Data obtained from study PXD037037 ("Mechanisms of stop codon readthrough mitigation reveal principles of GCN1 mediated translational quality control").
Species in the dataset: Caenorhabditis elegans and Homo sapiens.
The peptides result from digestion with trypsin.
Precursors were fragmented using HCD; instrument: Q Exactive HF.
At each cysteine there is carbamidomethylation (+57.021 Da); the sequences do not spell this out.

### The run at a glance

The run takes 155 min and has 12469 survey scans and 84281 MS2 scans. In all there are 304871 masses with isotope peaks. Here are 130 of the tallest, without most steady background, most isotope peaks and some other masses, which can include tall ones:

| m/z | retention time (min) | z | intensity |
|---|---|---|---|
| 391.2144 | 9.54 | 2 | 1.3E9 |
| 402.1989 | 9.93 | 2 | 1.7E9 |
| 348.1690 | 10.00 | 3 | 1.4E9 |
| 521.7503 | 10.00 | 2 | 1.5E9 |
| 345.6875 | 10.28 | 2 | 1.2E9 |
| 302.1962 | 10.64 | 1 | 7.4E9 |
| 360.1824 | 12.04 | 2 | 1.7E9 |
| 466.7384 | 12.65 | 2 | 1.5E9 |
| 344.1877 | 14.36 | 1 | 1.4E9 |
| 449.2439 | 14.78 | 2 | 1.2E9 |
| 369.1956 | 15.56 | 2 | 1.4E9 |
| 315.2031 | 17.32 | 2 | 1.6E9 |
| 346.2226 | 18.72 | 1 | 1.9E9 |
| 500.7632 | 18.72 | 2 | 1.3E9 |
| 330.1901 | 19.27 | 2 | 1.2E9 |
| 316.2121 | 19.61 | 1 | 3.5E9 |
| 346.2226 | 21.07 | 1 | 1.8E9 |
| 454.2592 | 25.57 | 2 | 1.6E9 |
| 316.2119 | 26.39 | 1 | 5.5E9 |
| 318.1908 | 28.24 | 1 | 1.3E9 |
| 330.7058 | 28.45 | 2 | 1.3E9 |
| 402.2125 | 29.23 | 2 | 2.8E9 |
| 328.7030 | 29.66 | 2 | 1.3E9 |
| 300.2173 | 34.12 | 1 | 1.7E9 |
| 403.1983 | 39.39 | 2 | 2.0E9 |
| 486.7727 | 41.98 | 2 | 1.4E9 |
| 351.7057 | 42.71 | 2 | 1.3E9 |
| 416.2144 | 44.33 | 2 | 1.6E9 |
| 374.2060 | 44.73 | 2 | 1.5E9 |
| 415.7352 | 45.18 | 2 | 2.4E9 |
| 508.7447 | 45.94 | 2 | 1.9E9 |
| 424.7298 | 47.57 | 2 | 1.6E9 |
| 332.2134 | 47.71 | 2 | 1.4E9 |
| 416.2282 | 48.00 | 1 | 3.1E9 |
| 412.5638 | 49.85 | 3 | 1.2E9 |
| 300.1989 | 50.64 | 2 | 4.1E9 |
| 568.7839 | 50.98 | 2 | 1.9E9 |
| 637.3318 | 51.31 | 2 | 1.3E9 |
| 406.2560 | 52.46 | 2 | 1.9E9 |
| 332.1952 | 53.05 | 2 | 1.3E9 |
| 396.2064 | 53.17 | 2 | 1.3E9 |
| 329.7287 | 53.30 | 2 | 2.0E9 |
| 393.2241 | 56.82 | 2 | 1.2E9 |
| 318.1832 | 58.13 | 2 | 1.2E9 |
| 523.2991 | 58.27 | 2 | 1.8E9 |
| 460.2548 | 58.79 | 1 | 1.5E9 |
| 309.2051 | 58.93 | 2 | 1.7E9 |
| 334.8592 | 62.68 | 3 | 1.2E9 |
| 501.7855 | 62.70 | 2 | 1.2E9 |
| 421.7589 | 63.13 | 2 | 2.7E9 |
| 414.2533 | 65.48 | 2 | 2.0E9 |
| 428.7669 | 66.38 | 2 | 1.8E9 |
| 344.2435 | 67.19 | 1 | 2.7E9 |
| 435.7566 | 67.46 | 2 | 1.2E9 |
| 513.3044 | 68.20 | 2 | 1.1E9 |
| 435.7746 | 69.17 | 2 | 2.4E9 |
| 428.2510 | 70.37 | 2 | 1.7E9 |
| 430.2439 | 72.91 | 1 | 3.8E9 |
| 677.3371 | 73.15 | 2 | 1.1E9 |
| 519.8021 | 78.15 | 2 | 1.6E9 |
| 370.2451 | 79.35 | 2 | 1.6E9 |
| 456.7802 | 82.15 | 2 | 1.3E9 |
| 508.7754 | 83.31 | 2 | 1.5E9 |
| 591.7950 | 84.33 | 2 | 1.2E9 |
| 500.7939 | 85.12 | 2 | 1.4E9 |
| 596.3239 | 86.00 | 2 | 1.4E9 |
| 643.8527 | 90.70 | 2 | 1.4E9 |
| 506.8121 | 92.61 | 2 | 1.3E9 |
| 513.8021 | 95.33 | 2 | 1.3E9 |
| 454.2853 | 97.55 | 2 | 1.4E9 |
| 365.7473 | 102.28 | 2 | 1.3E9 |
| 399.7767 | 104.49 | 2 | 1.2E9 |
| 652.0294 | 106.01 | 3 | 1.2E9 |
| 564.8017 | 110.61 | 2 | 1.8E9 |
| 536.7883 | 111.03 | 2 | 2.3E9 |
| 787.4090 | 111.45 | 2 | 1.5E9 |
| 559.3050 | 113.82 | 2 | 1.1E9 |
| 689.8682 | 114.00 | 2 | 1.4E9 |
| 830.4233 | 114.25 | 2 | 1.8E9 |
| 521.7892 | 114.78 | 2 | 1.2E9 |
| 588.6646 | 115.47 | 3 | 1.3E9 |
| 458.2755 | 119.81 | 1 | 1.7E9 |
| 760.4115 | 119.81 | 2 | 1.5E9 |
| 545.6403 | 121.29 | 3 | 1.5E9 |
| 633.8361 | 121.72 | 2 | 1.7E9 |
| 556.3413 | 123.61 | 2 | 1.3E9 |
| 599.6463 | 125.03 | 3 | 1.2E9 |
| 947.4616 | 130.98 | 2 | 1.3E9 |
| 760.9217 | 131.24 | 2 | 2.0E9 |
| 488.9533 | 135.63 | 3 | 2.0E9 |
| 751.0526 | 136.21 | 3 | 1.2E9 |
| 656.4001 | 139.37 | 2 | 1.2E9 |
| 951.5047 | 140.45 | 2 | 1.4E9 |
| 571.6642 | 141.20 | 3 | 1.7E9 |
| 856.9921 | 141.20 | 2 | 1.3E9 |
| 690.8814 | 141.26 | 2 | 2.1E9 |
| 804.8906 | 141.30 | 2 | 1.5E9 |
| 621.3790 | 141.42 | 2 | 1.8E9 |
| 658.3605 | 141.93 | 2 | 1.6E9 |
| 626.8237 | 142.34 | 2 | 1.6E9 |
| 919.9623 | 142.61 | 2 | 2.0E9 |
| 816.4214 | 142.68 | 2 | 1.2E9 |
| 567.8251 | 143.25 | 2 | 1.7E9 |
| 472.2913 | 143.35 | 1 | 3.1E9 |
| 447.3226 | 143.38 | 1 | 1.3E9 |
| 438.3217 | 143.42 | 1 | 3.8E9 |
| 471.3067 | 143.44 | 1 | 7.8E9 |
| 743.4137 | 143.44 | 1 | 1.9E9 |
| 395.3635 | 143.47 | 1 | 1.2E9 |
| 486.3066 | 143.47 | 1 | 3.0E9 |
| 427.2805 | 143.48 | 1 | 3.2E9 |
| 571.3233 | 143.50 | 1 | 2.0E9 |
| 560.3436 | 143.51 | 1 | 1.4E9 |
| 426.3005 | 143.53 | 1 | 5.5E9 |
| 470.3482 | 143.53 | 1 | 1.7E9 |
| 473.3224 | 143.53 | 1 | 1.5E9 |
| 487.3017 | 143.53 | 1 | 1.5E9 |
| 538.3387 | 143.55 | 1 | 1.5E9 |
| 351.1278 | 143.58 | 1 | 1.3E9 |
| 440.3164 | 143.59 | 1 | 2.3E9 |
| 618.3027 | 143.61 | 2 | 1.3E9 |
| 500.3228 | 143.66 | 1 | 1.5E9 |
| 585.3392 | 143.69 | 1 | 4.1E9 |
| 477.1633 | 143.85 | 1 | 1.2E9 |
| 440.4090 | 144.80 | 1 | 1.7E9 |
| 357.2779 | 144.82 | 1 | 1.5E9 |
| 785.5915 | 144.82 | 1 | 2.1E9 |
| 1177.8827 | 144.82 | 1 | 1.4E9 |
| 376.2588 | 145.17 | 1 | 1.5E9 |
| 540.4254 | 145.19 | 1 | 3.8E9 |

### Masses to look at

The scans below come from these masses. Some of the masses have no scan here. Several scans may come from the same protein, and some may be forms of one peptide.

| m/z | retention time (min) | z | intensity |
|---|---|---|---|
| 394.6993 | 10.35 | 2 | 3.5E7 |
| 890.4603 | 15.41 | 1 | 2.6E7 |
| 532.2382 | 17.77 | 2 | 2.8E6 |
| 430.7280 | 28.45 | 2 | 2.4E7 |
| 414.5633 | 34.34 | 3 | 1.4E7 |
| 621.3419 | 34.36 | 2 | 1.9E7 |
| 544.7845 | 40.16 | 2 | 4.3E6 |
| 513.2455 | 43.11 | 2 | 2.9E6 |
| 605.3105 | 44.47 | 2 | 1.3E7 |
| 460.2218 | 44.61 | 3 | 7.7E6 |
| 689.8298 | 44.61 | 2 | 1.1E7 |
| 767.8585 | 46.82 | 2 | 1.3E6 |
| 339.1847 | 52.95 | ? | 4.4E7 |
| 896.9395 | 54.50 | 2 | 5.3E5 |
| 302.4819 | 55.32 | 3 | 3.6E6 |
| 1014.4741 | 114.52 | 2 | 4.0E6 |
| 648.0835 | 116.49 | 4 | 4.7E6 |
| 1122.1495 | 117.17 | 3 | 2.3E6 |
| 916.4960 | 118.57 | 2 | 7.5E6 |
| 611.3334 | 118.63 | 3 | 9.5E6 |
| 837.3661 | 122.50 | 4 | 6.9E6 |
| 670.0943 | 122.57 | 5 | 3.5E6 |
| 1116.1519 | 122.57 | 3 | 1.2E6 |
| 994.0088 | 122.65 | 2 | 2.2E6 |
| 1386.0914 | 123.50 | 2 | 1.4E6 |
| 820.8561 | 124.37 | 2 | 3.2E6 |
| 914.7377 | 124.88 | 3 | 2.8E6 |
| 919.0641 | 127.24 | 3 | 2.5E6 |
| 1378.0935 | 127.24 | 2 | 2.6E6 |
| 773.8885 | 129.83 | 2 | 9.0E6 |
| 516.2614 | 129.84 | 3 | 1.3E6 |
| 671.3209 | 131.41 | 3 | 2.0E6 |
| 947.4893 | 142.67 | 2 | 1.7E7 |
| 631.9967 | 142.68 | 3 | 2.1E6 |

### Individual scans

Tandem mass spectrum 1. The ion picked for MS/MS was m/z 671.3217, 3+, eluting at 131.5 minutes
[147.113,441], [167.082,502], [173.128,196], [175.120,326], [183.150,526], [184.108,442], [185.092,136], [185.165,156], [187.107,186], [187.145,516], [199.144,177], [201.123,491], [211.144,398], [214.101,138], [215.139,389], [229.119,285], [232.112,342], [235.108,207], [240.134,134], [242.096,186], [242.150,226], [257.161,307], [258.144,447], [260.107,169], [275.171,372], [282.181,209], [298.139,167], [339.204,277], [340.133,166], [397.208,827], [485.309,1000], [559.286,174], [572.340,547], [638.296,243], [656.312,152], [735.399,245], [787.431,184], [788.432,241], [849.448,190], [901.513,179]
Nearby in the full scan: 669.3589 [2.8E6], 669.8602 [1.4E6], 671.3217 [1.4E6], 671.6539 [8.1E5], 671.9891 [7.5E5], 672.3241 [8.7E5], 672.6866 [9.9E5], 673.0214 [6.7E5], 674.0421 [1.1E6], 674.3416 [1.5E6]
What it could be:
#1 QMPLADFTDGSNYSPIQK (fairly confident, 90%)
Labelled peaks:
y1+ +K: 147.113
y2+ +Q: 275.171
y4+ +PI: 485.309
y5+ +S: 572.340
y6+ +Y: 735.399
y7+ +N: 849.448
b2+ +QM: 260.107
b6+: 656.312
y2-H2O+: 257.161
y2-NH3+: 258.144
b2-H2O+: 242.096
b3-NH3+: 340.133
b6-H2O+: 638.296
a2+: 232.112
int PLA: 282.181
int PIQ: 339.204
int PLAD: 397.208

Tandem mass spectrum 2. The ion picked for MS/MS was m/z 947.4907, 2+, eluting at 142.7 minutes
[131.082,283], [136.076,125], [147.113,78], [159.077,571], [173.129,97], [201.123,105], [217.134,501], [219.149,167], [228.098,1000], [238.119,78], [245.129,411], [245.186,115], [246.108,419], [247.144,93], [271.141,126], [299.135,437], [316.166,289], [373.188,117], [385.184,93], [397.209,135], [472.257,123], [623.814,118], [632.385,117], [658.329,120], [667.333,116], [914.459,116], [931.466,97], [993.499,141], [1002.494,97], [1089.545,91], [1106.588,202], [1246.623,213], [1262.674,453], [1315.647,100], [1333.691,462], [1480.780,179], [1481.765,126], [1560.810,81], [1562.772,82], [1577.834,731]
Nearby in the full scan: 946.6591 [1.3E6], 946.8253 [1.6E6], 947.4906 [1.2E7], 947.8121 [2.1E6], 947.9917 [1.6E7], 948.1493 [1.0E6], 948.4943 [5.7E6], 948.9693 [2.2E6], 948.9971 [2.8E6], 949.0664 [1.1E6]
What it could be:
#1 SASAPFAGVIRFENDSLL (confident, 99%)
Labelled peaks:
y2+ +LL: 245.186
y8+: 993.499
y9+ +I: 1106.588
y11+ +GV: 1262.674
y13+ +FA: 1480.780
y14+ +P: 1577.834
b2+ +SA: 159.077
b3+ +S: 246.108
b13+: 1333.691
b15+ +ND: 1562.772
y14-NH3+: 1560.810
b3-H2O+: 228.098
b4-H2O+: 299.135
a2+: 131.082
int SL-CO: 173.129
int SL: 201.123
int PF-CO: 217.134
int PF: 245.129
int APF: 316.166
int PFAG: 373.188
int PFAGV: 472.257

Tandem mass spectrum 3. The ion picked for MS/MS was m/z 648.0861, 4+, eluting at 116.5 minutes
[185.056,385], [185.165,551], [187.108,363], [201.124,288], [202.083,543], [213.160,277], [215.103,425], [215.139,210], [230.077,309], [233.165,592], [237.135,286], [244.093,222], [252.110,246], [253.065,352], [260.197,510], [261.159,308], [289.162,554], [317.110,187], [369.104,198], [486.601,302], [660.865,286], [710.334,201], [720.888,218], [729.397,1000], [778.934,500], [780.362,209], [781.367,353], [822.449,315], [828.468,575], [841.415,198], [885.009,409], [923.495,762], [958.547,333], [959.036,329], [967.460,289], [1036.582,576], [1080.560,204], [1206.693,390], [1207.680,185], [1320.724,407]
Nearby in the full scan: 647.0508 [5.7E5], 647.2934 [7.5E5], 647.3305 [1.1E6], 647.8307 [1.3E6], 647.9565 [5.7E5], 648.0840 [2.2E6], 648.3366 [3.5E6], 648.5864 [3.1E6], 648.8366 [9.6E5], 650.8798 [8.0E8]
What it could be:
#1 SNDNNEFLVVHNGIITNYREIK (confident, 99%)
Labelled peaks:
y2+ +IK: 260.197
y6+: 822.449
y7+ +T: 923.495
y8+ +I: 1036.582
y10+ +GI: 1206.693
y11+ +N: 1320.724
y11++: 660.865
y12++ +H: 729.397
y12+++: 486.601
y13++ +V: 778.934
y14++ +V: 828.468
y15++ +L: 885.009
y16++ +F: 958.547
b2+ +SN: 202.083
b3+ +D: 317.110
y12-NH3++: 720.888
b2-NH3+: 185.056
int LV-CO: 185.165
int LV: 213.160
int IT: 215.139
int ND: 230.077
int FL-CO: 233.165
int VH: 237.135
int NE: 244.093
int HN: 252.110
int FL: 261.159

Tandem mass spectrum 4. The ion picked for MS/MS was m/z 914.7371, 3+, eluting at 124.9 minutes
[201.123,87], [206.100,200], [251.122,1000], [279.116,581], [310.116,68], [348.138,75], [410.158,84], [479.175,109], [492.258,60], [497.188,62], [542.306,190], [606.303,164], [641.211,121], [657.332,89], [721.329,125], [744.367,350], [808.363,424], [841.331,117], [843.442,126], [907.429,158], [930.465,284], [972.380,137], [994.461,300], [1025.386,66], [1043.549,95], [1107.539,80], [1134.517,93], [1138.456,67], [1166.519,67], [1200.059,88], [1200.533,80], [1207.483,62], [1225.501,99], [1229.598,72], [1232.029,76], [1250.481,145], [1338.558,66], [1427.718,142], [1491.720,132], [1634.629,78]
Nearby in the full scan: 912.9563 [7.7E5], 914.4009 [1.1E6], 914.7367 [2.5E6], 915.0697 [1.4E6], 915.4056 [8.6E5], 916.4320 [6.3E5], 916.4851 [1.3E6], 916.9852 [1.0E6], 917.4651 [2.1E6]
What it could be:
#1 MFMSISDEHGDPTGELSVSDNGLM[+15.9949]R selected as M+1 (fairly confident, 90%)
Labelled peaks:
y4+: 492.258
y5+ +N: 606.303
y6+ +D: 721.329
y7+ +S: 808.363
y8+ +V: 907.429
y9+ +S: 994.461
y10+ +L: 1107.539
y14+: 1491.720
y22++: 1166.519
y23++ +M: 1232.029
b2+ +MF: 279.116
b3+ +M: 410.158
b4+ +S: 497.188
b11+: 1250.481
b15+: 1634.629
y5-CH4SO+: 542.306
y6-CH4SO+: 657.332
y7-CH4SO+: 744.367
y9-CH4SO+: 930.465
y10-CH4SO+: 1043.549
y14-CH4SO+: 1427.718
y22-CH4SO++: 1134.517
b4-H2O+: 479.175
a2+: 251.122
int SI: 201.123
int HGD: 310.116

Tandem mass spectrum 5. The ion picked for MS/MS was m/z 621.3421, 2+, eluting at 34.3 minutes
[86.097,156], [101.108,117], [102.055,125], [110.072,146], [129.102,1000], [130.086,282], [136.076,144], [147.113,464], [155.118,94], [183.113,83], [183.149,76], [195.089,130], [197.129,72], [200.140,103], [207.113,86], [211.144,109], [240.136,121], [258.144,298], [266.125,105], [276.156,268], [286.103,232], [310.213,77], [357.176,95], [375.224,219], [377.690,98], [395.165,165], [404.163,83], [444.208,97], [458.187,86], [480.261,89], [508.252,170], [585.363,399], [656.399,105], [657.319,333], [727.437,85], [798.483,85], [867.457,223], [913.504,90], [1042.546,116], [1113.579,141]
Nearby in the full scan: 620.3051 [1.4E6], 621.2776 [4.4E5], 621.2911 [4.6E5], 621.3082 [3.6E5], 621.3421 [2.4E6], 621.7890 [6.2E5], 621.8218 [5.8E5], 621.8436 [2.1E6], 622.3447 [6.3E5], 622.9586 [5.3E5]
What it could be:
#1 KAEDAAAPIVEK (confident, 99%)
Labelled peaks:
y1+ +K: 147.113
y2+ +E: 276.156
y3+ +V: 375.224
y5+ +PI: 585.363
y6+ +A: 656.399
y7+ +A: 727.437
y9+ +DA: 913.504
y10+ +E: 1042.546
y11+ +A: 1113.579
b2+ +KA: 200.140
b4+ +ED: 444.208
b7+ +AAA: 657.319
b8++ +P: 377.690
b9+ +I: 867.457
y1-H2O+: 129.102
y1-NH3+: 130.086
y2-H2O+: 258.144
b2-NH3+: 183.113
a1+: 101.108
int PI-CO: 183.149
int PI: 211.144
int AAP: 240.136
int PIV: 310.213
imm. L/I: 86.097
imm. E: 102.055

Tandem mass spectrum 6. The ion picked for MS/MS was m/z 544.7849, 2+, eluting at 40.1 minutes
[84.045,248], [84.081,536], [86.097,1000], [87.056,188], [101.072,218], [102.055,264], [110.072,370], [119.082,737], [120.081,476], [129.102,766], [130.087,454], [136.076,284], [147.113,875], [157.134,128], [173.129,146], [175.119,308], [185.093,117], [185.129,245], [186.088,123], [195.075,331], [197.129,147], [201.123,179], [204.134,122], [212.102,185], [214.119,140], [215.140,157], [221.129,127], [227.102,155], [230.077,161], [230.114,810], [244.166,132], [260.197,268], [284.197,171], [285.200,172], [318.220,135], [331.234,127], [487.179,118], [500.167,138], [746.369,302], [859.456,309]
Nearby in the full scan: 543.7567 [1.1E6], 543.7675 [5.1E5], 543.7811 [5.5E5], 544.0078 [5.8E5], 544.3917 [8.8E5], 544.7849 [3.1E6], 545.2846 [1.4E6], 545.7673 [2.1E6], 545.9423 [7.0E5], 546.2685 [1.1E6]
What it could be:
#1 TQLADNDAIK (confident, 99%)
Labelled peaks:
y1+ +K: 147.113
y2+ +I: 260.197
y3+ +A: 331.234
y7+: 746.369
y8+ +L: 859.456
b2+ +TQ: 230.114
y1-H2O+: 129.102
y1-NH3+: 130.087
b2-H2O+: 212.102
imm. Q-NH3: 84.045
imm. K-NH3: 84.081
imm. L/I: 86.097
imm. N: 87.056
imm. Q: 101.072

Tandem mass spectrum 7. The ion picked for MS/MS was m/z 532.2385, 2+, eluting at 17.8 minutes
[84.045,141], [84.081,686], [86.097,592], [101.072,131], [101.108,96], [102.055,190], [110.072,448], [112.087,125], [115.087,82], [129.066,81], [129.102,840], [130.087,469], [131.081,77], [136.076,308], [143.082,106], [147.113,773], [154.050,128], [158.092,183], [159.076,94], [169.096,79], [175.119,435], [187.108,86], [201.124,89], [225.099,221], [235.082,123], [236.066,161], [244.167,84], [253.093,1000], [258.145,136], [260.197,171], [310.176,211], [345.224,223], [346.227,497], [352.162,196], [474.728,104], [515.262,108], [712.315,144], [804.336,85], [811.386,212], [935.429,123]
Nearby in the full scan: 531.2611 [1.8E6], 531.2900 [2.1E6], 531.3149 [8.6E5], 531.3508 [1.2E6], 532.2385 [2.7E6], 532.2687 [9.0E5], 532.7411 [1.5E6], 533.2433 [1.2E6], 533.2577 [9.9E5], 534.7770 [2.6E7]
What it could be:
#1 DHVSADEYK (confident, 99%)
Labelled peaks:
y1+ +K: 147.113
y2+ +Y: 310.176
y6+: 712.315
y7+ +V: 811.386
y8++ +H: 474.728
b2+ +DH: 253.093
b3+ +V: 352.162
y1-H2O+: 129.102
y1-NH3+: 130.087
b2-H2O+: 235.082
a2+: 225.099
int SA-CO: 131.081
int SA: 159.076
int VS-H2O: 169.096
int VS: 187.108
int VSA: 258.145
imm. E-H2O: 84.045
imm. K-NH3: 84.081
imm. K: 101.108
imm. E: 102.055
imm. H: 110.072
imm. Y: 136.076

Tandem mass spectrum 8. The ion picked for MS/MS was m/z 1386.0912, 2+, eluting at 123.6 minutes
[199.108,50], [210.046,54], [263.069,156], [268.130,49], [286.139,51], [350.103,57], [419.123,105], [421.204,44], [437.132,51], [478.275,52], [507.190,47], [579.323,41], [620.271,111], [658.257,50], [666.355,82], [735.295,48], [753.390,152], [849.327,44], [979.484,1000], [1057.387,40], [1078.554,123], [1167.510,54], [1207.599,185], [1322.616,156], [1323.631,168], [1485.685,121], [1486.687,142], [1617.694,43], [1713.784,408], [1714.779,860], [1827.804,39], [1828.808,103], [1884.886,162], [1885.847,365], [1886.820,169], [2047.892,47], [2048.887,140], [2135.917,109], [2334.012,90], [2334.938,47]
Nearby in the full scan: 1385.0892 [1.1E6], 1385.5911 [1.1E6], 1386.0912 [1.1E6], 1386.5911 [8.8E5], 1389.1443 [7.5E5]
What it could be:
#1 M[+15.9949]DSSPTSYGN[+0.9840]PMYDEVPESSTGFVR selected as M+1 (fairly confident, 90%)
Labelled peaks:
y4+: 478.275
y5+ +T: 579.323
y6+ +S: 666.355
y7+ +S: 753.390
y9+ +PE: 979.484
y10+ +V: 1078.554
y11+ +E: 1207.599
y12+ +D: 1322.616
y13+ +Y: 1485.685
y15+ +PM: 1713.784
y16+ +N[+0.9840]: 1828.808
y17+ +G: 1885.847
y18+ +Y: 2048.887
y19+ +S: 2135.917
y21+ +PT: 2334.012
y21++: 1167.510
b2+ +M[+15.9949]D: 263.069
b3+ +S: 350.103
b4+ +S: 437.132
b10+: 1057.387
b4-H2O+: 419.123
int PT: 199.108
int SPT-H2O: 268.130
int SPT: 286.139
int N[+0.9840]PMY: 507.190
y12+ M+1: 1323.631
y13+ M+1: 1486.687
y15+ M+1: 1714.779

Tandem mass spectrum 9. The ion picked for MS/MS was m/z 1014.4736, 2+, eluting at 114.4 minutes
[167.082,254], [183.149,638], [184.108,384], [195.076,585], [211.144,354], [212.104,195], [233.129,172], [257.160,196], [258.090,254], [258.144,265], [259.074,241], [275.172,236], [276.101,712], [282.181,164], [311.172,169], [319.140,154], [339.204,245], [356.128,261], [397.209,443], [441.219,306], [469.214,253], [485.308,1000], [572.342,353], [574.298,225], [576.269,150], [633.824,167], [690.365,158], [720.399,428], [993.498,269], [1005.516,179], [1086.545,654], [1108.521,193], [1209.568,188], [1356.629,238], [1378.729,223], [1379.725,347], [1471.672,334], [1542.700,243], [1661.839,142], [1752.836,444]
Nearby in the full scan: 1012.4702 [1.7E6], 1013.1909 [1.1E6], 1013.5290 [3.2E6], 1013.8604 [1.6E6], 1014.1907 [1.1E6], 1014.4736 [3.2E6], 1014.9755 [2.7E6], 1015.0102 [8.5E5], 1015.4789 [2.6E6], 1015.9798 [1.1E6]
Against scan 1, the neutral mass is about 15.99 Da heavier. The peaks in common include that scan's y2+, y4+ and y5+. Shifted by that mass: scan 1's b2+ to 276.101.
What it could be:
#1 QM[+15.9949]PLADFTDGSNYSPIQK (confident, 99%)
Labelled peaks:
y2+ +QK: 275.172
y4+ +PI: 485.308
y5+ +S: 572.342
y9+: 993.498
y10+ +D: 1108.521
y11+ +T: 1209.568
y12+ +F: 1356.629
y13+ +D: 1471.672
y14+ +A: 1542.700
y16+ +PL: 1752.836
b2+ +QM[+15.9949]: 276.101
y2-H2O+: 257.160
y2-NH3+: 258.144
b2-CH4SO+: 212.104
b2-H2O+: 258.090
b2-NH3+: 259.074
b3-NH3+: 356.128
b4-NH3+: 469.214
int PL-CO: 183.149
int PL: 211.144
int PLA: 282.181
int PIQ: 339.204
int PLAD: 397.209

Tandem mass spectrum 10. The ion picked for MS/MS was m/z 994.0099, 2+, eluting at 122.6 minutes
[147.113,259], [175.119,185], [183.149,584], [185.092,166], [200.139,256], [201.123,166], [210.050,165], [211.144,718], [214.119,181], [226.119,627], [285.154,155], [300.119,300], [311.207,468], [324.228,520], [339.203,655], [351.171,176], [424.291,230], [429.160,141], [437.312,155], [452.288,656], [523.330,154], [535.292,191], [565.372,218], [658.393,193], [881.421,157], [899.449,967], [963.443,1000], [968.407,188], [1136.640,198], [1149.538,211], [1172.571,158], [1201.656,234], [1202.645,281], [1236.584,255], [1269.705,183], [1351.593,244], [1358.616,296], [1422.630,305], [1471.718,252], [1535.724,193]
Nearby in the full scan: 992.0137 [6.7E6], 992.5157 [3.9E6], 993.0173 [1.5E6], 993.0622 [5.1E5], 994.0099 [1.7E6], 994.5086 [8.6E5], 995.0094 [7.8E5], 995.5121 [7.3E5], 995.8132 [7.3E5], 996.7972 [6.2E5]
What it could be:
#1 GAPIIIADSSVPESDLAGM[+15.9949]K (confident, 99%)
Labelled peaks:
y1+ +K: 147.113
y3+ +GM[+15.9949]: 351.171
y5+ +LA: 535.292
y9+: 963.443
y11+ +SV: 1149.538
y12+ +S: 1236.584
y13+ +D: 1351.593
y14+ +A: 1422.630
y15+ +I: 1535.724
b3+ +GAP: 226.119
b4+ +I: 339.203
b5+ +I: 452.288
b6+ +I: 565.372
y9-CH4SO+: 899.449
y12-CH4SO+: 1172.571
y15-CH4SO+: 1471.718
a4+: 311.207
a5+: 424.291
int PII: 324.228
int PESD: 429.160
int PIII: 437.312

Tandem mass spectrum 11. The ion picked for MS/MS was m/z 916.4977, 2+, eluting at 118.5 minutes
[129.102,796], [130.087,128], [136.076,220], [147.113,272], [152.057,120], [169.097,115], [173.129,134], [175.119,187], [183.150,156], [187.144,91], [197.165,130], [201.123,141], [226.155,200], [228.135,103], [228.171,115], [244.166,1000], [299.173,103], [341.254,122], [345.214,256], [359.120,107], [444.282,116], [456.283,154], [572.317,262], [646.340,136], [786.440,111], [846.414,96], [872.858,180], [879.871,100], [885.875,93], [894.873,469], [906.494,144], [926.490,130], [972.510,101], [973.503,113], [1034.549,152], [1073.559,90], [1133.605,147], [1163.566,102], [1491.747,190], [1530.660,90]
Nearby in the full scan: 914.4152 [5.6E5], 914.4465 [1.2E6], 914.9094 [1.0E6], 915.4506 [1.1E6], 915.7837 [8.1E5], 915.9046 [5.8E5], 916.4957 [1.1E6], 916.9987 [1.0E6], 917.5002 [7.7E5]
What it could be:
#1 KVIDNEVQFISDVTPK (confident, 99%)
Labelled peaks:
y1+ +K: 147.113
y2+ +P: 244.166
y3+ +T: 345.214
y4+ +V: 444.282
y6+ +SD: 646.340
y8+ +FI: 906.494
y9+ +Q: 1034.549
y13+: 1491.747
b2+ +KV: 228.171
b3+ +I: 341.254
b4+ +D: 456.283
b8+: 926.490
b9+ +F: 1073.559
y1-H2O+: 129.102
y1-NH3+: 130.087
y2-H2O+: 226.155
int IS-CO: 173.129
int IS: 201.123
int VQ: 228.135
int DNE: 359.120

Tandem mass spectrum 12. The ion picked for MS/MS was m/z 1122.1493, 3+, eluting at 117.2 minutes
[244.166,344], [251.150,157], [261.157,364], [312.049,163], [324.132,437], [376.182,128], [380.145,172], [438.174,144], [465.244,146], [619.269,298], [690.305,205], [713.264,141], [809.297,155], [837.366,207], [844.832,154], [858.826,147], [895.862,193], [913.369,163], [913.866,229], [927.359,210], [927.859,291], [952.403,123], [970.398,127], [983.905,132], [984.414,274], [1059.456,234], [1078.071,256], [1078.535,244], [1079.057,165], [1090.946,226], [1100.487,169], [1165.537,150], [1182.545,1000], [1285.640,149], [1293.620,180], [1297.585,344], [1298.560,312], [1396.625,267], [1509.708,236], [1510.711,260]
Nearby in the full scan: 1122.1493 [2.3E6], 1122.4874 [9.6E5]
What it could be:
#1 GHENM[+15.9949]QSSTDFHDDVHLVDPTFFANEDNK selected as M+2 (fairly confident, 95%)
Labelled peaks:
y2+ +NK: 261.157
y3+ +D: 376.182
y5+ +NE: 619.269
y6+ +A: 690.305
y7+ +F: 837.366
y10+ +PTF: 1182.545
y11+ +D: 1297.585
y12+ +V: 1396.625
y13+ +L: 1509.708
b3+ +GHE: 324.132
b4+ +N: 438.174
b6+ +M[+15.9949]Q: 713.264
b14++: 809.297
b15++ +V: 858.826
b16++ +H: 927.359
b17++ +L: 983.905
b19++ +VD: 1090.946
y10-NH3+: 1165.537
int HL: 251.150
int DVHL: 465.244
b16++ M+1: 927.859
b17++ M+1: 984.414
y13+ M+1: 1510.711

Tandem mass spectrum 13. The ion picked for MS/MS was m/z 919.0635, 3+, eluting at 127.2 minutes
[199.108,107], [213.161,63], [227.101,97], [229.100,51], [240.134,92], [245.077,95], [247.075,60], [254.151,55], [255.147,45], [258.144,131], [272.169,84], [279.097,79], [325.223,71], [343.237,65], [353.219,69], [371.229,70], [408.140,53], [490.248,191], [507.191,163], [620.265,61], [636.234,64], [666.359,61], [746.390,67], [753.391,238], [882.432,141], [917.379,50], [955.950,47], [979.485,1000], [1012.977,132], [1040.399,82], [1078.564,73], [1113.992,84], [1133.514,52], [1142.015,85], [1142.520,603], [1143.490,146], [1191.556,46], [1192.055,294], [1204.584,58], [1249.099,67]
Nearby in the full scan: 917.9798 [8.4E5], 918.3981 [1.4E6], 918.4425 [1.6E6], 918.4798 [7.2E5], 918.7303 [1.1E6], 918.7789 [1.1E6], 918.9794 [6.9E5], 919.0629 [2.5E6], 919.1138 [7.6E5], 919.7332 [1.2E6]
What it could be:
#1 MDSSPTSYGNPMYDEVPESSTGFVR selected as M+2 (fairly confident, 90%)
Labelled peaks:
y6+: 666.359
y7+ +S: 753.391
y8+ +E: 882.432
y9+ +P: 979.485
y9++: 490.248
y10+ +V: 1078.564
b2+ +MD: 247.075
b10+: 1040.399
int YDE: 408.140
int PMYD: 507.191
int PTSYGN: 620.265
int PMYDE: 636.234

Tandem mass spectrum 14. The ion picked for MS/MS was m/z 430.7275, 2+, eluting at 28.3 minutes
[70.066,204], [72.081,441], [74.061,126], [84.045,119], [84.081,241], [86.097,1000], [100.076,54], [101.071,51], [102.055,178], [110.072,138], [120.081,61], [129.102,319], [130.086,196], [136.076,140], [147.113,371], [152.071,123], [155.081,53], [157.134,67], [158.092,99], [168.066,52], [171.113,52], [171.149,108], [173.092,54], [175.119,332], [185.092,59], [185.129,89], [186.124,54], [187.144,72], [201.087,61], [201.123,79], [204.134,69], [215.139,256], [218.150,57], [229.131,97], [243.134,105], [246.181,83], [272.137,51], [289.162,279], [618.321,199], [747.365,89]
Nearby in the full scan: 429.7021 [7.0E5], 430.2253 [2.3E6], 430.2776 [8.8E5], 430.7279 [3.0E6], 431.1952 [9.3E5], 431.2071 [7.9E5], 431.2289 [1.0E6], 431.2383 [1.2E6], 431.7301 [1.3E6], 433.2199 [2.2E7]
What it could be:
#1 IETLDNR (leaning, 70%)
Labelled peaks:
y1+ +R: 175.119
y2+ +N: 289.162
y5+ +TLD: 618.321
y6+ +E: 747.365
b2+ +IE: 243.134
y1-NH3+: 158.092
y2-NH3+: 272.137
a2+: 215.139
imm. T: 74.061
imm. E-H2O: 84.045
imm. L/I: 86.097
imm. E: 102.055

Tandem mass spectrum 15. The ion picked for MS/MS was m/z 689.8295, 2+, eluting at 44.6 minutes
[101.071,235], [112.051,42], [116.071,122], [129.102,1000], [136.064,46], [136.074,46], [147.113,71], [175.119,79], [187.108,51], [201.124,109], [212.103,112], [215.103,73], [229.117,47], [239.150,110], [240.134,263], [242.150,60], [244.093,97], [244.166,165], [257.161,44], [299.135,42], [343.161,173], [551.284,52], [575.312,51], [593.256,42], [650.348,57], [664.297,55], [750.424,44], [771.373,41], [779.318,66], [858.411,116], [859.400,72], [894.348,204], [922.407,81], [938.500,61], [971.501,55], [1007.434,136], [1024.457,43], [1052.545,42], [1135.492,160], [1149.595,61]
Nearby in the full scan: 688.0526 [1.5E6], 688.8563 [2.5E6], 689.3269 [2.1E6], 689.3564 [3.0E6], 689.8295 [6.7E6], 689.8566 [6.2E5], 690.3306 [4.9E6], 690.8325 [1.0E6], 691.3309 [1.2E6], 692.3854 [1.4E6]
What it could be:
#1 KGDEYADDLQKP (confident, 99%)
Labelled peaks:
y1+ +P: 116.071
y2+ +K: 244.166
b5+: 593.256
b6+ +A: 664.297
b7+ +D: 779.318
b8+ +D: 894.348
b9+ +L: 1007.434
b10+ +Q: 1135.492
imm. Q: 101.071
imm. Y: 136.074

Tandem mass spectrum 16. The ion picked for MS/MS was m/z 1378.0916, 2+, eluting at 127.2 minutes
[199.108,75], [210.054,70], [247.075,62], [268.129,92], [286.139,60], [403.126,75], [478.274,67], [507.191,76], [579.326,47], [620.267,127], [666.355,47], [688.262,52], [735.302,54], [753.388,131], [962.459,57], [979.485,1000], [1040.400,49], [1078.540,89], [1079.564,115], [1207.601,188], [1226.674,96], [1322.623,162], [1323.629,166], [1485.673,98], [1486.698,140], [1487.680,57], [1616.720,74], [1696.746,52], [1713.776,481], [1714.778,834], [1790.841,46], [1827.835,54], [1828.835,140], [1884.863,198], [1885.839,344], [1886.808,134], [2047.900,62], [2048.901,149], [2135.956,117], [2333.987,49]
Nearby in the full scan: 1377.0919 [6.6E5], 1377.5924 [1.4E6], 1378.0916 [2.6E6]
What it could be:
#1 MDSSPTSYGNPMYDEVPESSTGFVR selected as M+2 (fairly confident, 95%)
Labelled peaks:
y4+: 478.274
y5+ +T: 579.326
y6+ +S: 666.355
y7+ +S: 753.388
y9+ +PE: 979.485
y10+ +V: 1078.540
y11+ +E: 1207.601
y12+ +D: 1322.623
y13+ +Y: 1485.673
y14+ +M: 1616.720
y15+ +P: 1713.776
y16+ +N: 1827.835
y17+ +G: 1884.863
y18+ +Y: 2047.900
b2+ +MD: 247.075
b10+: 1040.400
y9-NH3+: 962.459
y15-NH3+: 1696.746
b4-H2O+: 403.126
b7-H2O+: 688.262
int PT: 199.108
int SPT-H2O: 268.129
int SPT: 286.139
int PMYD: 507.191
int PTSYGN: 620.267
int PMYDEV: 735.302
y12+ M+1: 1323.629
y15+ M+1: 1714.778
y16+ M+1: 1828.835
y18+ M+1: 2048.901

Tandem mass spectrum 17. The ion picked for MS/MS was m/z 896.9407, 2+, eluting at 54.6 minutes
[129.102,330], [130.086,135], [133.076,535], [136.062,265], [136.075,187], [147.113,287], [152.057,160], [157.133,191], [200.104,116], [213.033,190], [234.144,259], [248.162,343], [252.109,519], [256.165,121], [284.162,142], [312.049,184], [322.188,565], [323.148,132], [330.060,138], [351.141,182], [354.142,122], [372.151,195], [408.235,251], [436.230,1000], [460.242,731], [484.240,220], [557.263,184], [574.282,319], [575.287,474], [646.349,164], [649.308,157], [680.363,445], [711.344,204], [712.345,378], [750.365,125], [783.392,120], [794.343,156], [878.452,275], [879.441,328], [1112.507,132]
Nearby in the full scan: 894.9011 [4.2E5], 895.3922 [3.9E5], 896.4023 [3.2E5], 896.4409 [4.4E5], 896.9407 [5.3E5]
What it could be:
#1 SNSTLHTSHFPVSYSK selected as M+1 (leaning, 80%)
Labelled peaks:
y1+ +K: 147.113
y2+ +S: 234.144
y4+ +SY: 484.240
y6+ +PV: 680.363
b10+: 1112.507
y1-H2O+: 129.102
y1-NH3+: 130.086
b4-H2O+: 372.151
imm. Y: 136.075

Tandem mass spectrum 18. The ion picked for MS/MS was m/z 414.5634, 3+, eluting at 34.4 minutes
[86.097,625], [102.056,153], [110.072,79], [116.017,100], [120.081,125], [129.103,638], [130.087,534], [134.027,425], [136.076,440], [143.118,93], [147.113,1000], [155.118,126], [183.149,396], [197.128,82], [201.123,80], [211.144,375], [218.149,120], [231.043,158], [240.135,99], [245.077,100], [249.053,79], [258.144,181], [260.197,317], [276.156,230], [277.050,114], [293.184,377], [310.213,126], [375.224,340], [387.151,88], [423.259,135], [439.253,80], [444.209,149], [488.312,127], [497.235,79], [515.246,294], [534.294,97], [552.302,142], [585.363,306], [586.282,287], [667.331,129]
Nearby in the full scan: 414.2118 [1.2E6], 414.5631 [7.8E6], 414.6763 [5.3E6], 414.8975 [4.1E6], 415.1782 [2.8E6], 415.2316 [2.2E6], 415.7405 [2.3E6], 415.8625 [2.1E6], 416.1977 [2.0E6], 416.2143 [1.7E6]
Same neutral mass as scan 5, at another charge and at about the same time. Shared peaks include scan 5's b4+, y1+, y2+, y3+ and y5+.
What it could be:
#1 KAEDAAAPIVEK (confident, 99%)
Labelled peaks:
y1+ +K: 147.113
y2+ +E: 276.156
y3+ +V: 375.224
y4+ +I: 488.312
y5+ +P: 585.363
y5++: 293.184
b4+: 444.209
b5+ +A: 515.246
b6+ +A: 586.282
y1-H2O+: 129.103
y1-NH3+: 130.087
y2-H2O+: 258.144
b5-H2O+: 497.235
int PI-CO: 183.149
int PI: 211.144
int AAP: 240.135
int ED: 245.077
int PIV: 310.213
int AEDA: 387.151
int PIVE: 439.253
imm. L/I: 86.097
imm. E: 102.056

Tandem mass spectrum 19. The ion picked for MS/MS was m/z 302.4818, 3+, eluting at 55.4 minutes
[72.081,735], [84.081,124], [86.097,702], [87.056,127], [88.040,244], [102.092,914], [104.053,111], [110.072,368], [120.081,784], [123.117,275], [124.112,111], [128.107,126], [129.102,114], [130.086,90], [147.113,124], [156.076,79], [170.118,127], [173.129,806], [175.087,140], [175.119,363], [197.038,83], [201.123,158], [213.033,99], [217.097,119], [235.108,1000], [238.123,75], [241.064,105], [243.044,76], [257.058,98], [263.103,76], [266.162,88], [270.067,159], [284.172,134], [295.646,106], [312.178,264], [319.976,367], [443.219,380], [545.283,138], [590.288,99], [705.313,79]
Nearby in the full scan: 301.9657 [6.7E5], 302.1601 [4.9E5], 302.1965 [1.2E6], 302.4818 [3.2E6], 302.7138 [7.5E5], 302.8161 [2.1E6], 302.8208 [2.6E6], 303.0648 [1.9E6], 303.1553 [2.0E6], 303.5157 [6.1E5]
What it could be:
#1 SIDFMHR (confident, 99%)
Labelled peaks:
y1+ +R: 175.119
y2+ +H: 312.178
y3+ +M: 443.219
y4+ +F: 590.288
y4++: 295.646
y5+ +D: 705.313
b2+ +SI: 201.123
a2+: 173.129
int DF-CO: 235.108
int DF: 263.103
imm. L/I: 86.097
imm. D: 88.040
imm. M: 104.053
imm. H: 110.072
imm. F: 120.081

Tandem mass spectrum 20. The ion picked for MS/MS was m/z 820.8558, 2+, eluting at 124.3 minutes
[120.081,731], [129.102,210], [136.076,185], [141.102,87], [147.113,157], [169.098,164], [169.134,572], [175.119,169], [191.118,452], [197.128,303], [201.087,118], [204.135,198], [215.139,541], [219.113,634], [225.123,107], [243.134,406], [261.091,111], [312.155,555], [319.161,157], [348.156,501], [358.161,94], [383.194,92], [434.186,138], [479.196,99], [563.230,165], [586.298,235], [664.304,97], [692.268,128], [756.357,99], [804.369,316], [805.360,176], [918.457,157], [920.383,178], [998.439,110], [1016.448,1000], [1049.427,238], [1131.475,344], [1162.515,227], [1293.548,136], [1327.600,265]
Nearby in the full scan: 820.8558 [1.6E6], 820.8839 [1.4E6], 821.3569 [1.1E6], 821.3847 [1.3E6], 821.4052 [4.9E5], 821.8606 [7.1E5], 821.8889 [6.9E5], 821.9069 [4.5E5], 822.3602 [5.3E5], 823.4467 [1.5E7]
What it could be:
#1 FAEMLEDLEEDDGK (confident, 99%)
Labelled peaks:
y1+ +K: 147.113
y2+ +G: 204.135
y3+ +D: 319.161
y4+ +D: 434.186
y5+ +E: 563.230
y6+ +E: 692.268
y7+ +L: 805.360
y8+ +D: 920.383
y9+ +E: 1049.427
y10+ +L: 1162.515
y11+ +M: 1293.548
b2+ +FA: 219.113
b3+ +E: 348.156
b4+ +M: 479.196
y1-H2O+: 129.102
a2+: 191.118
int AE: 201.087
int LE-CO: 215.139
int LE-H2O: 225.123
int LE: 243.134
int EM: 261.091
int LED: 358.161
imm. F: 120.081

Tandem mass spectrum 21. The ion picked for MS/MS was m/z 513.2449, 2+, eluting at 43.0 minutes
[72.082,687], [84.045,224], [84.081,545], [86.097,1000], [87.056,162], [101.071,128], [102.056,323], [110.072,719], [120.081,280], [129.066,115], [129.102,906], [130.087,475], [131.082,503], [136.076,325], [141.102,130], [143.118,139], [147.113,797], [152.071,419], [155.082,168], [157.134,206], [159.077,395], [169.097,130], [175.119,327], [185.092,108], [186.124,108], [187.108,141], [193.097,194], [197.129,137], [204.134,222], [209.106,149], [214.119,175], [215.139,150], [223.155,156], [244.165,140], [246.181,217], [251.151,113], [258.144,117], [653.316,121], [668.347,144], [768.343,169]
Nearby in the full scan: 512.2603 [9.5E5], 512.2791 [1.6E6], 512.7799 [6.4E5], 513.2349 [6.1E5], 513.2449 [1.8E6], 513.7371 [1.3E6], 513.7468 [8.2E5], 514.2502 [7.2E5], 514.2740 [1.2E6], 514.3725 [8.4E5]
What it could be:
#1 SAVDYEDVK (confident, 99%)
Labelled peaks:
y1+ +K: 147.113
y2+ +V: 246.181
y5+ +YED: 653.316
y6+ +D: 768.343
b2+ +SA: 159.077
b3+ +V: 258.144
y1-H2O+: 129.102
y1-NH3+: 130.087
a2+: 131.082
imm. V: 72.082
imm. E-H2O: 84.045
imm. K-NH3: 84.081
imm. E: 102.056
imm. Y: 136.076

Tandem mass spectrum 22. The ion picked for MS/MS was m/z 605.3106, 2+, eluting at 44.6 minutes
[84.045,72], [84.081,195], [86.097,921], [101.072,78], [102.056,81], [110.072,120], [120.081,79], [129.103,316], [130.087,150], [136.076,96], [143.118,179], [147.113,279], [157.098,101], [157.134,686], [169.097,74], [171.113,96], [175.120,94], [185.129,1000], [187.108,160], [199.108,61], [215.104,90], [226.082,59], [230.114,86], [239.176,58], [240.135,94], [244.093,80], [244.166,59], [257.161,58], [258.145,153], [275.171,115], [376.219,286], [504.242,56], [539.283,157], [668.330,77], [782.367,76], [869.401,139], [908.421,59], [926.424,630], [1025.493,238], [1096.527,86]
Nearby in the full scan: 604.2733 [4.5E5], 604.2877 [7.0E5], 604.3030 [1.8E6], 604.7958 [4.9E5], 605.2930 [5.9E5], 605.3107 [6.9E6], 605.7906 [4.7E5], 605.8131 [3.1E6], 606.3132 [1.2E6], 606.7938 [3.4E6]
What it could be:
#1 LAVGSNEYTQK (confident, 99%)
Labelled peaks:
y1+ +K: 147.113
y2+ +Q: 275.171
y3+ +T: 376.219
y4+ +Y: 539.283
y5+ +E: 668.330
y6+ +N: 782.367
y7+ +S: 869.401
y8+ +G: 926.424
y9+ +V: 1025.493
y10+ +A: 1096.527
b2+ +LA: 185.129
y1-H2O+: 129.103
y1-NH3+: 130.087
y2-H2O+: 257.161
y2-NH3+: 258.145
y9-H2O++: 504.242
a2+: 157.134
int AV-CO: 143.118
int VG: 157.098
int AV: 171.113
int NE-H2O: 226.082
int TQ: 230.114
int NE: 244.093
imm. E-H2O: 84.045
imm. K-NH3: 84.081
imm. L/I: 86.097
imm. Q: 101.072
imm. E: 102.056
imm. Y: 136.076

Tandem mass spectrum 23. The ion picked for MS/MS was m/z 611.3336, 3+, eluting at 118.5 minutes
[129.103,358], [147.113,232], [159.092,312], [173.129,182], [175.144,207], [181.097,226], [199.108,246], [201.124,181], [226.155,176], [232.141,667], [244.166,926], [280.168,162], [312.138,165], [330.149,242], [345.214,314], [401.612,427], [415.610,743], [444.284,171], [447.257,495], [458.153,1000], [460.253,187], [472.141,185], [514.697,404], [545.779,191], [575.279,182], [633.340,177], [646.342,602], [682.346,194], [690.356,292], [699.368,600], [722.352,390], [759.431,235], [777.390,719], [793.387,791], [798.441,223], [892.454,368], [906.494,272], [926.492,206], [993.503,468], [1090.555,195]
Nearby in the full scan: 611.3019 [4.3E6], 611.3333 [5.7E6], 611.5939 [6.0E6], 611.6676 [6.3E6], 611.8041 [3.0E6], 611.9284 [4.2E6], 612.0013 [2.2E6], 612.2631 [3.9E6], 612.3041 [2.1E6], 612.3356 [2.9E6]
Same neutral mass as scan 11, at another charge and at about the same time. Shared peaks include that scan's b8+, y1+, y2+, y3+, y4+, y6+ and y8+.
What it could be:
#1 KVIDNEVQFISDVTPK (confident, 99%)
Labelled peaks:
y1+ +K: 147.113
y2+ +P: 244.166
y3+ +T: 345.214
y4+ +V: 444.284
y6+ +SD: 646.342
y7+ +I: 759.431
y8+ +F: 906.494
b6+: 699.368
b7+ +V: 798.441
b8+ +Q: 926.492
y1-H2O+: 129.103
y2-H2O+: 226.155
b6-NH3+: 682.346

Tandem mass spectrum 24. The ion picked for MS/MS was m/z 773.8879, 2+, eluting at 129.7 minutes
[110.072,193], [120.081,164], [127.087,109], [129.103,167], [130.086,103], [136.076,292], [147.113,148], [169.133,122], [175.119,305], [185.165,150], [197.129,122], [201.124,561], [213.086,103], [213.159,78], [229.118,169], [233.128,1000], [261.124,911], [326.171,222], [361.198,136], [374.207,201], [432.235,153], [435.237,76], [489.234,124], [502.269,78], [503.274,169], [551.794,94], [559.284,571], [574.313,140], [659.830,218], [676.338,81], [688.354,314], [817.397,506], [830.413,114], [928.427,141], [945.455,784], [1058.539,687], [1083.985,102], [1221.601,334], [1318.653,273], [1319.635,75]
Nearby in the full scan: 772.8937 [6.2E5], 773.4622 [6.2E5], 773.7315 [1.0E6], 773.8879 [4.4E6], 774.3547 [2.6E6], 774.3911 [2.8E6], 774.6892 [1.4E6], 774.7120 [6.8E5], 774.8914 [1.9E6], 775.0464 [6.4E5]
What it could be:
#1 DLPYLQENAAAWR (confident, 99%)
Labelled peaks:
y1+ +R: 175.119
y2+ +W: 361.198
y3+ +A: 432.235
y4+ +A: 503.274
y5+ +A: 574.313
y6+ +N: 688.354
y7+ +E: 817.397
y8+ +Q: 945.455
y9+ +L: 1058.539
y10+ +Y: 1221.601
y11+ +P: 1318.653
y11++: 659.830
b2+ +DL: 229.118
b3+ +P: 326.171
b4+ +Y: 489.234
y8-NH3+: 928.427
a2+: 201.124
int PY-CO: 233.128
int PY: 261.124
int LPY: 374.207
int PYLQ: 502.269
imm. Y: 136.076

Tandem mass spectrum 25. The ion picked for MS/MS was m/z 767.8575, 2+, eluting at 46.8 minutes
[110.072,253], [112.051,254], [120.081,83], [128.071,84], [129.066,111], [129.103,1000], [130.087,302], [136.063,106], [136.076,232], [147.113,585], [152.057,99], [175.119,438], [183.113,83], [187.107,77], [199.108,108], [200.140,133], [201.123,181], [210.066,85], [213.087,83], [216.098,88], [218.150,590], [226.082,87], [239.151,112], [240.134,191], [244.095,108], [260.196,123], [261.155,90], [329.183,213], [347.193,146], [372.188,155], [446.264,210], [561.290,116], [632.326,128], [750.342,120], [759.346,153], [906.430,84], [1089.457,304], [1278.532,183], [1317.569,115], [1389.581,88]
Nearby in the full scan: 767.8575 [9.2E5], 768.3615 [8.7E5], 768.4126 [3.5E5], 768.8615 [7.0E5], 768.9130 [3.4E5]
What it could be: no confident match

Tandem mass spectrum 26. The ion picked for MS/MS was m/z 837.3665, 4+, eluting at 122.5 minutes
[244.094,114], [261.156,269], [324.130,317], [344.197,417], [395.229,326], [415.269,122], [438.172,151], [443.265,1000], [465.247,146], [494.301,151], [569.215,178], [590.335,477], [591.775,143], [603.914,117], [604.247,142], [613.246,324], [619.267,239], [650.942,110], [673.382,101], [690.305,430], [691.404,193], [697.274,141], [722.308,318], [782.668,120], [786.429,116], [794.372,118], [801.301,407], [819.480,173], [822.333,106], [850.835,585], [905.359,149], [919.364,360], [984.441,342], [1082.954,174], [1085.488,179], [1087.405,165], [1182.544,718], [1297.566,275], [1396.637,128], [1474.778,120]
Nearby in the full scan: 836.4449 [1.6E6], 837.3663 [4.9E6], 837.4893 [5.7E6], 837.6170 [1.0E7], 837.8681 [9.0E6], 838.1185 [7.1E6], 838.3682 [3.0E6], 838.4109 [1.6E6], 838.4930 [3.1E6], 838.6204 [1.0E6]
What it could be:
#1 GHENMQSSTDFHDDVHLVDPTFFANEDNK (confident, 99%)
Labelled peaks:
y2+ +NK: 261.156
y5+ +NED: 619.267
y6+ +A: 690.305
y8+ +FF: 984.441
y9+ +T: 1085.488
y10+ +P: 1182.544
y10++: 591.775
y11+ +D: 1297.566
y12+ +V: 1396.637
b3+ +GHE: 324.130
b4+ +N: 438.172
b5+ +M: 569.215
b6+ +Q: 697.274
b10+: 1087.405
b14++: 801.301
b15++ +V: 850.835
b16++ +H: 919.364
b16+++: 613.246
b17+++ +L: 650.942
b19++ +VD: 1082.954
b19+++: 722.308
int EN: 244.094
int DVHL: 465.247

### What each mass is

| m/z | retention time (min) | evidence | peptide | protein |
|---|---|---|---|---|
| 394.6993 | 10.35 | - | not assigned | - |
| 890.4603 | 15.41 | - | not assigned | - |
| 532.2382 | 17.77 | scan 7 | DHVSADEYK | vps-28 |
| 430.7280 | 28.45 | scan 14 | IETLDNR (uncertain) | gcst-1, if the peptide is right |
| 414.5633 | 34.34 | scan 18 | KAEDAAAPIVEK | Yolk receptor RME-2 (Q9U4E4) |
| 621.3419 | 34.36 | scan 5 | KAEDAAAPIVEK | Yolk receptor RME-2 (Q9U4E4) |
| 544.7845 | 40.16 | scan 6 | TQLADNDAIK | Vacuolar protein sorting-associated protein VTA1 homolog (O45812) |
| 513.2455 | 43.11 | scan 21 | SAVDYEDVK | Vacuolar protein sorting-associated protein VTA1 homolog (O45812) |
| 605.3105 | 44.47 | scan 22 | LAVGSNEYTQK | F23B12.7 |
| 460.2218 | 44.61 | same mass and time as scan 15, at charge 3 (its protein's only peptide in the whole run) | KGDEYADDLQKP | F13C5.5 (rests on one peptide) |
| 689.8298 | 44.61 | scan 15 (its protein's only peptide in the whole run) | KGDEYADDLQKP | F13C5.5 (rests on one peptide) |
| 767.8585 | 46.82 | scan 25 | not assigned | - |
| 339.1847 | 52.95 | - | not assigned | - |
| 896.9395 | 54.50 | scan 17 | SNSTLHTSHFPVSYSK selected as M+1 (uncertain) | gfat-2, if the peptide is right |
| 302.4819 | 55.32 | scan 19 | SIDFMHR | Yolk receptor RME-2 (Q9U4E4) |
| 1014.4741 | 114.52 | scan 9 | QM[+15.9949]PLADFTDGSNYSPIQK | Yolk receptor RME-2 (Q9U4E4) |
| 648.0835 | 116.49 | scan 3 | SNDNNEFLVVHNGIITNYREIK | gfat-2 |
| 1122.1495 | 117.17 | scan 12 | GHENM[+15.9949]QSSTDFHDDVHLVDPTFFANEDNK selected as M+2 | Yolk receptor RME-2 (Q9U4E4) |
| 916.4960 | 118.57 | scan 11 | KVIDNEVQFISDVTPK | nifk-1 |
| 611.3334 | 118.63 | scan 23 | KVIDNEVQFISDVTPK | nifk-1 |
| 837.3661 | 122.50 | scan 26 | GHENMQSSTDFHDDVHLVDPTFFANEDNK | Yolk receptor RME-2 (Q9U4E4) |
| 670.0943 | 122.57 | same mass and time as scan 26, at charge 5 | GHENMQSSTDFHDDVHLVDPTFFANEDNK | Yolk receptor RME-2 (Q9U4E4) |
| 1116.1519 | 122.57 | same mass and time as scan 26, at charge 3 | GHENMQSSTDFHDDVHLVDPTFFANEDNK | Yolk receptor RME-2 (Q9U4E4) |
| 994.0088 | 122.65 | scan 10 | GAPIIIADSSVPESDLAGM[+15.9949]K | gfat-2 |
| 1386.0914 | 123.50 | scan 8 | M[+15.9949]DSSPTSYGN[+0.9840]PMYDEVPESSTGFVR selected as M+1 | Yolk receptor RME-2 (Q9U4E4) |
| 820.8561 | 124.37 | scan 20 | FAEMLEDLEEDDGK | F23B12.7 |
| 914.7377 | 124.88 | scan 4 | MFMSISDEHGDPTGELSVSDNGLM[+15.9949]R selected as M+1 | Yolk receptor RME-2 (Q9U4E4) |
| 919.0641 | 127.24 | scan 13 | MDSSPTSYGNPMYDEVPESSTGFVR selected as M+2 | Yolk receptor RME-2 (Q9U4E4) |
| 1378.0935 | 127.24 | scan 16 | MDSSPTSYGNPMYDEVPESSTGFVR selected as M+2 | Yolk receptor RME-2 (Q9U4E4) |
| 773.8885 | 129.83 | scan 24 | DLPYLQENAAAWR | gcst-1 |
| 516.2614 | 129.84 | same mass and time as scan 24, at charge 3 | DLPYLQENAAAWR | gcst-1 |
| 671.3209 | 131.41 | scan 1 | QMPLADFTDGSNYSPIQK | Yolk receptor RME-2 (Q9U4E4) |
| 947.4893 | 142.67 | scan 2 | SASAPFAGVIRFENDSLL | Yolk receptor RME-2 (Q9U4E4) |
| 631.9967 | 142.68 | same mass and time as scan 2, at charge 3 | SASAPFAGVIRFENDSLL | Yolk receptor RME-2 (Q9U4E4) |

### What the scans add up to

- Scans 1, 2, 4, 5, 8, 9, 12, 13, 16, 18, 19 and 26: 7 peptides of Yolk receptor RME-2 (Q9U4E4). These scans cover residues 175-203, 400-417, 426-432, 436-460, 834-845 and 883-925 of its 925 residues.
- Scans 3 and 10: 2 peptides of glutamine--fructose-6-phosphate transaminase (isomerizing) (gfat-2, Q19699). These scans cover residues 111-132 and 642-661 of its 710 residues. Scan 17 may belong here too.
- Scans 6 and 21: 2 peptides of Vacuolar protein sorting-associated protein VTA1 homolog (CELE_T23G11.7, O45812). These scans cover residues 67-76 and 288-296 of its 312 residues.
- Scans 20 and 22: 2 peptides of Uncharacterized protein F23B12.7 (F23B12.7, Q19753). These scans cover residues 724-734 and 913-926 of its 953 residues.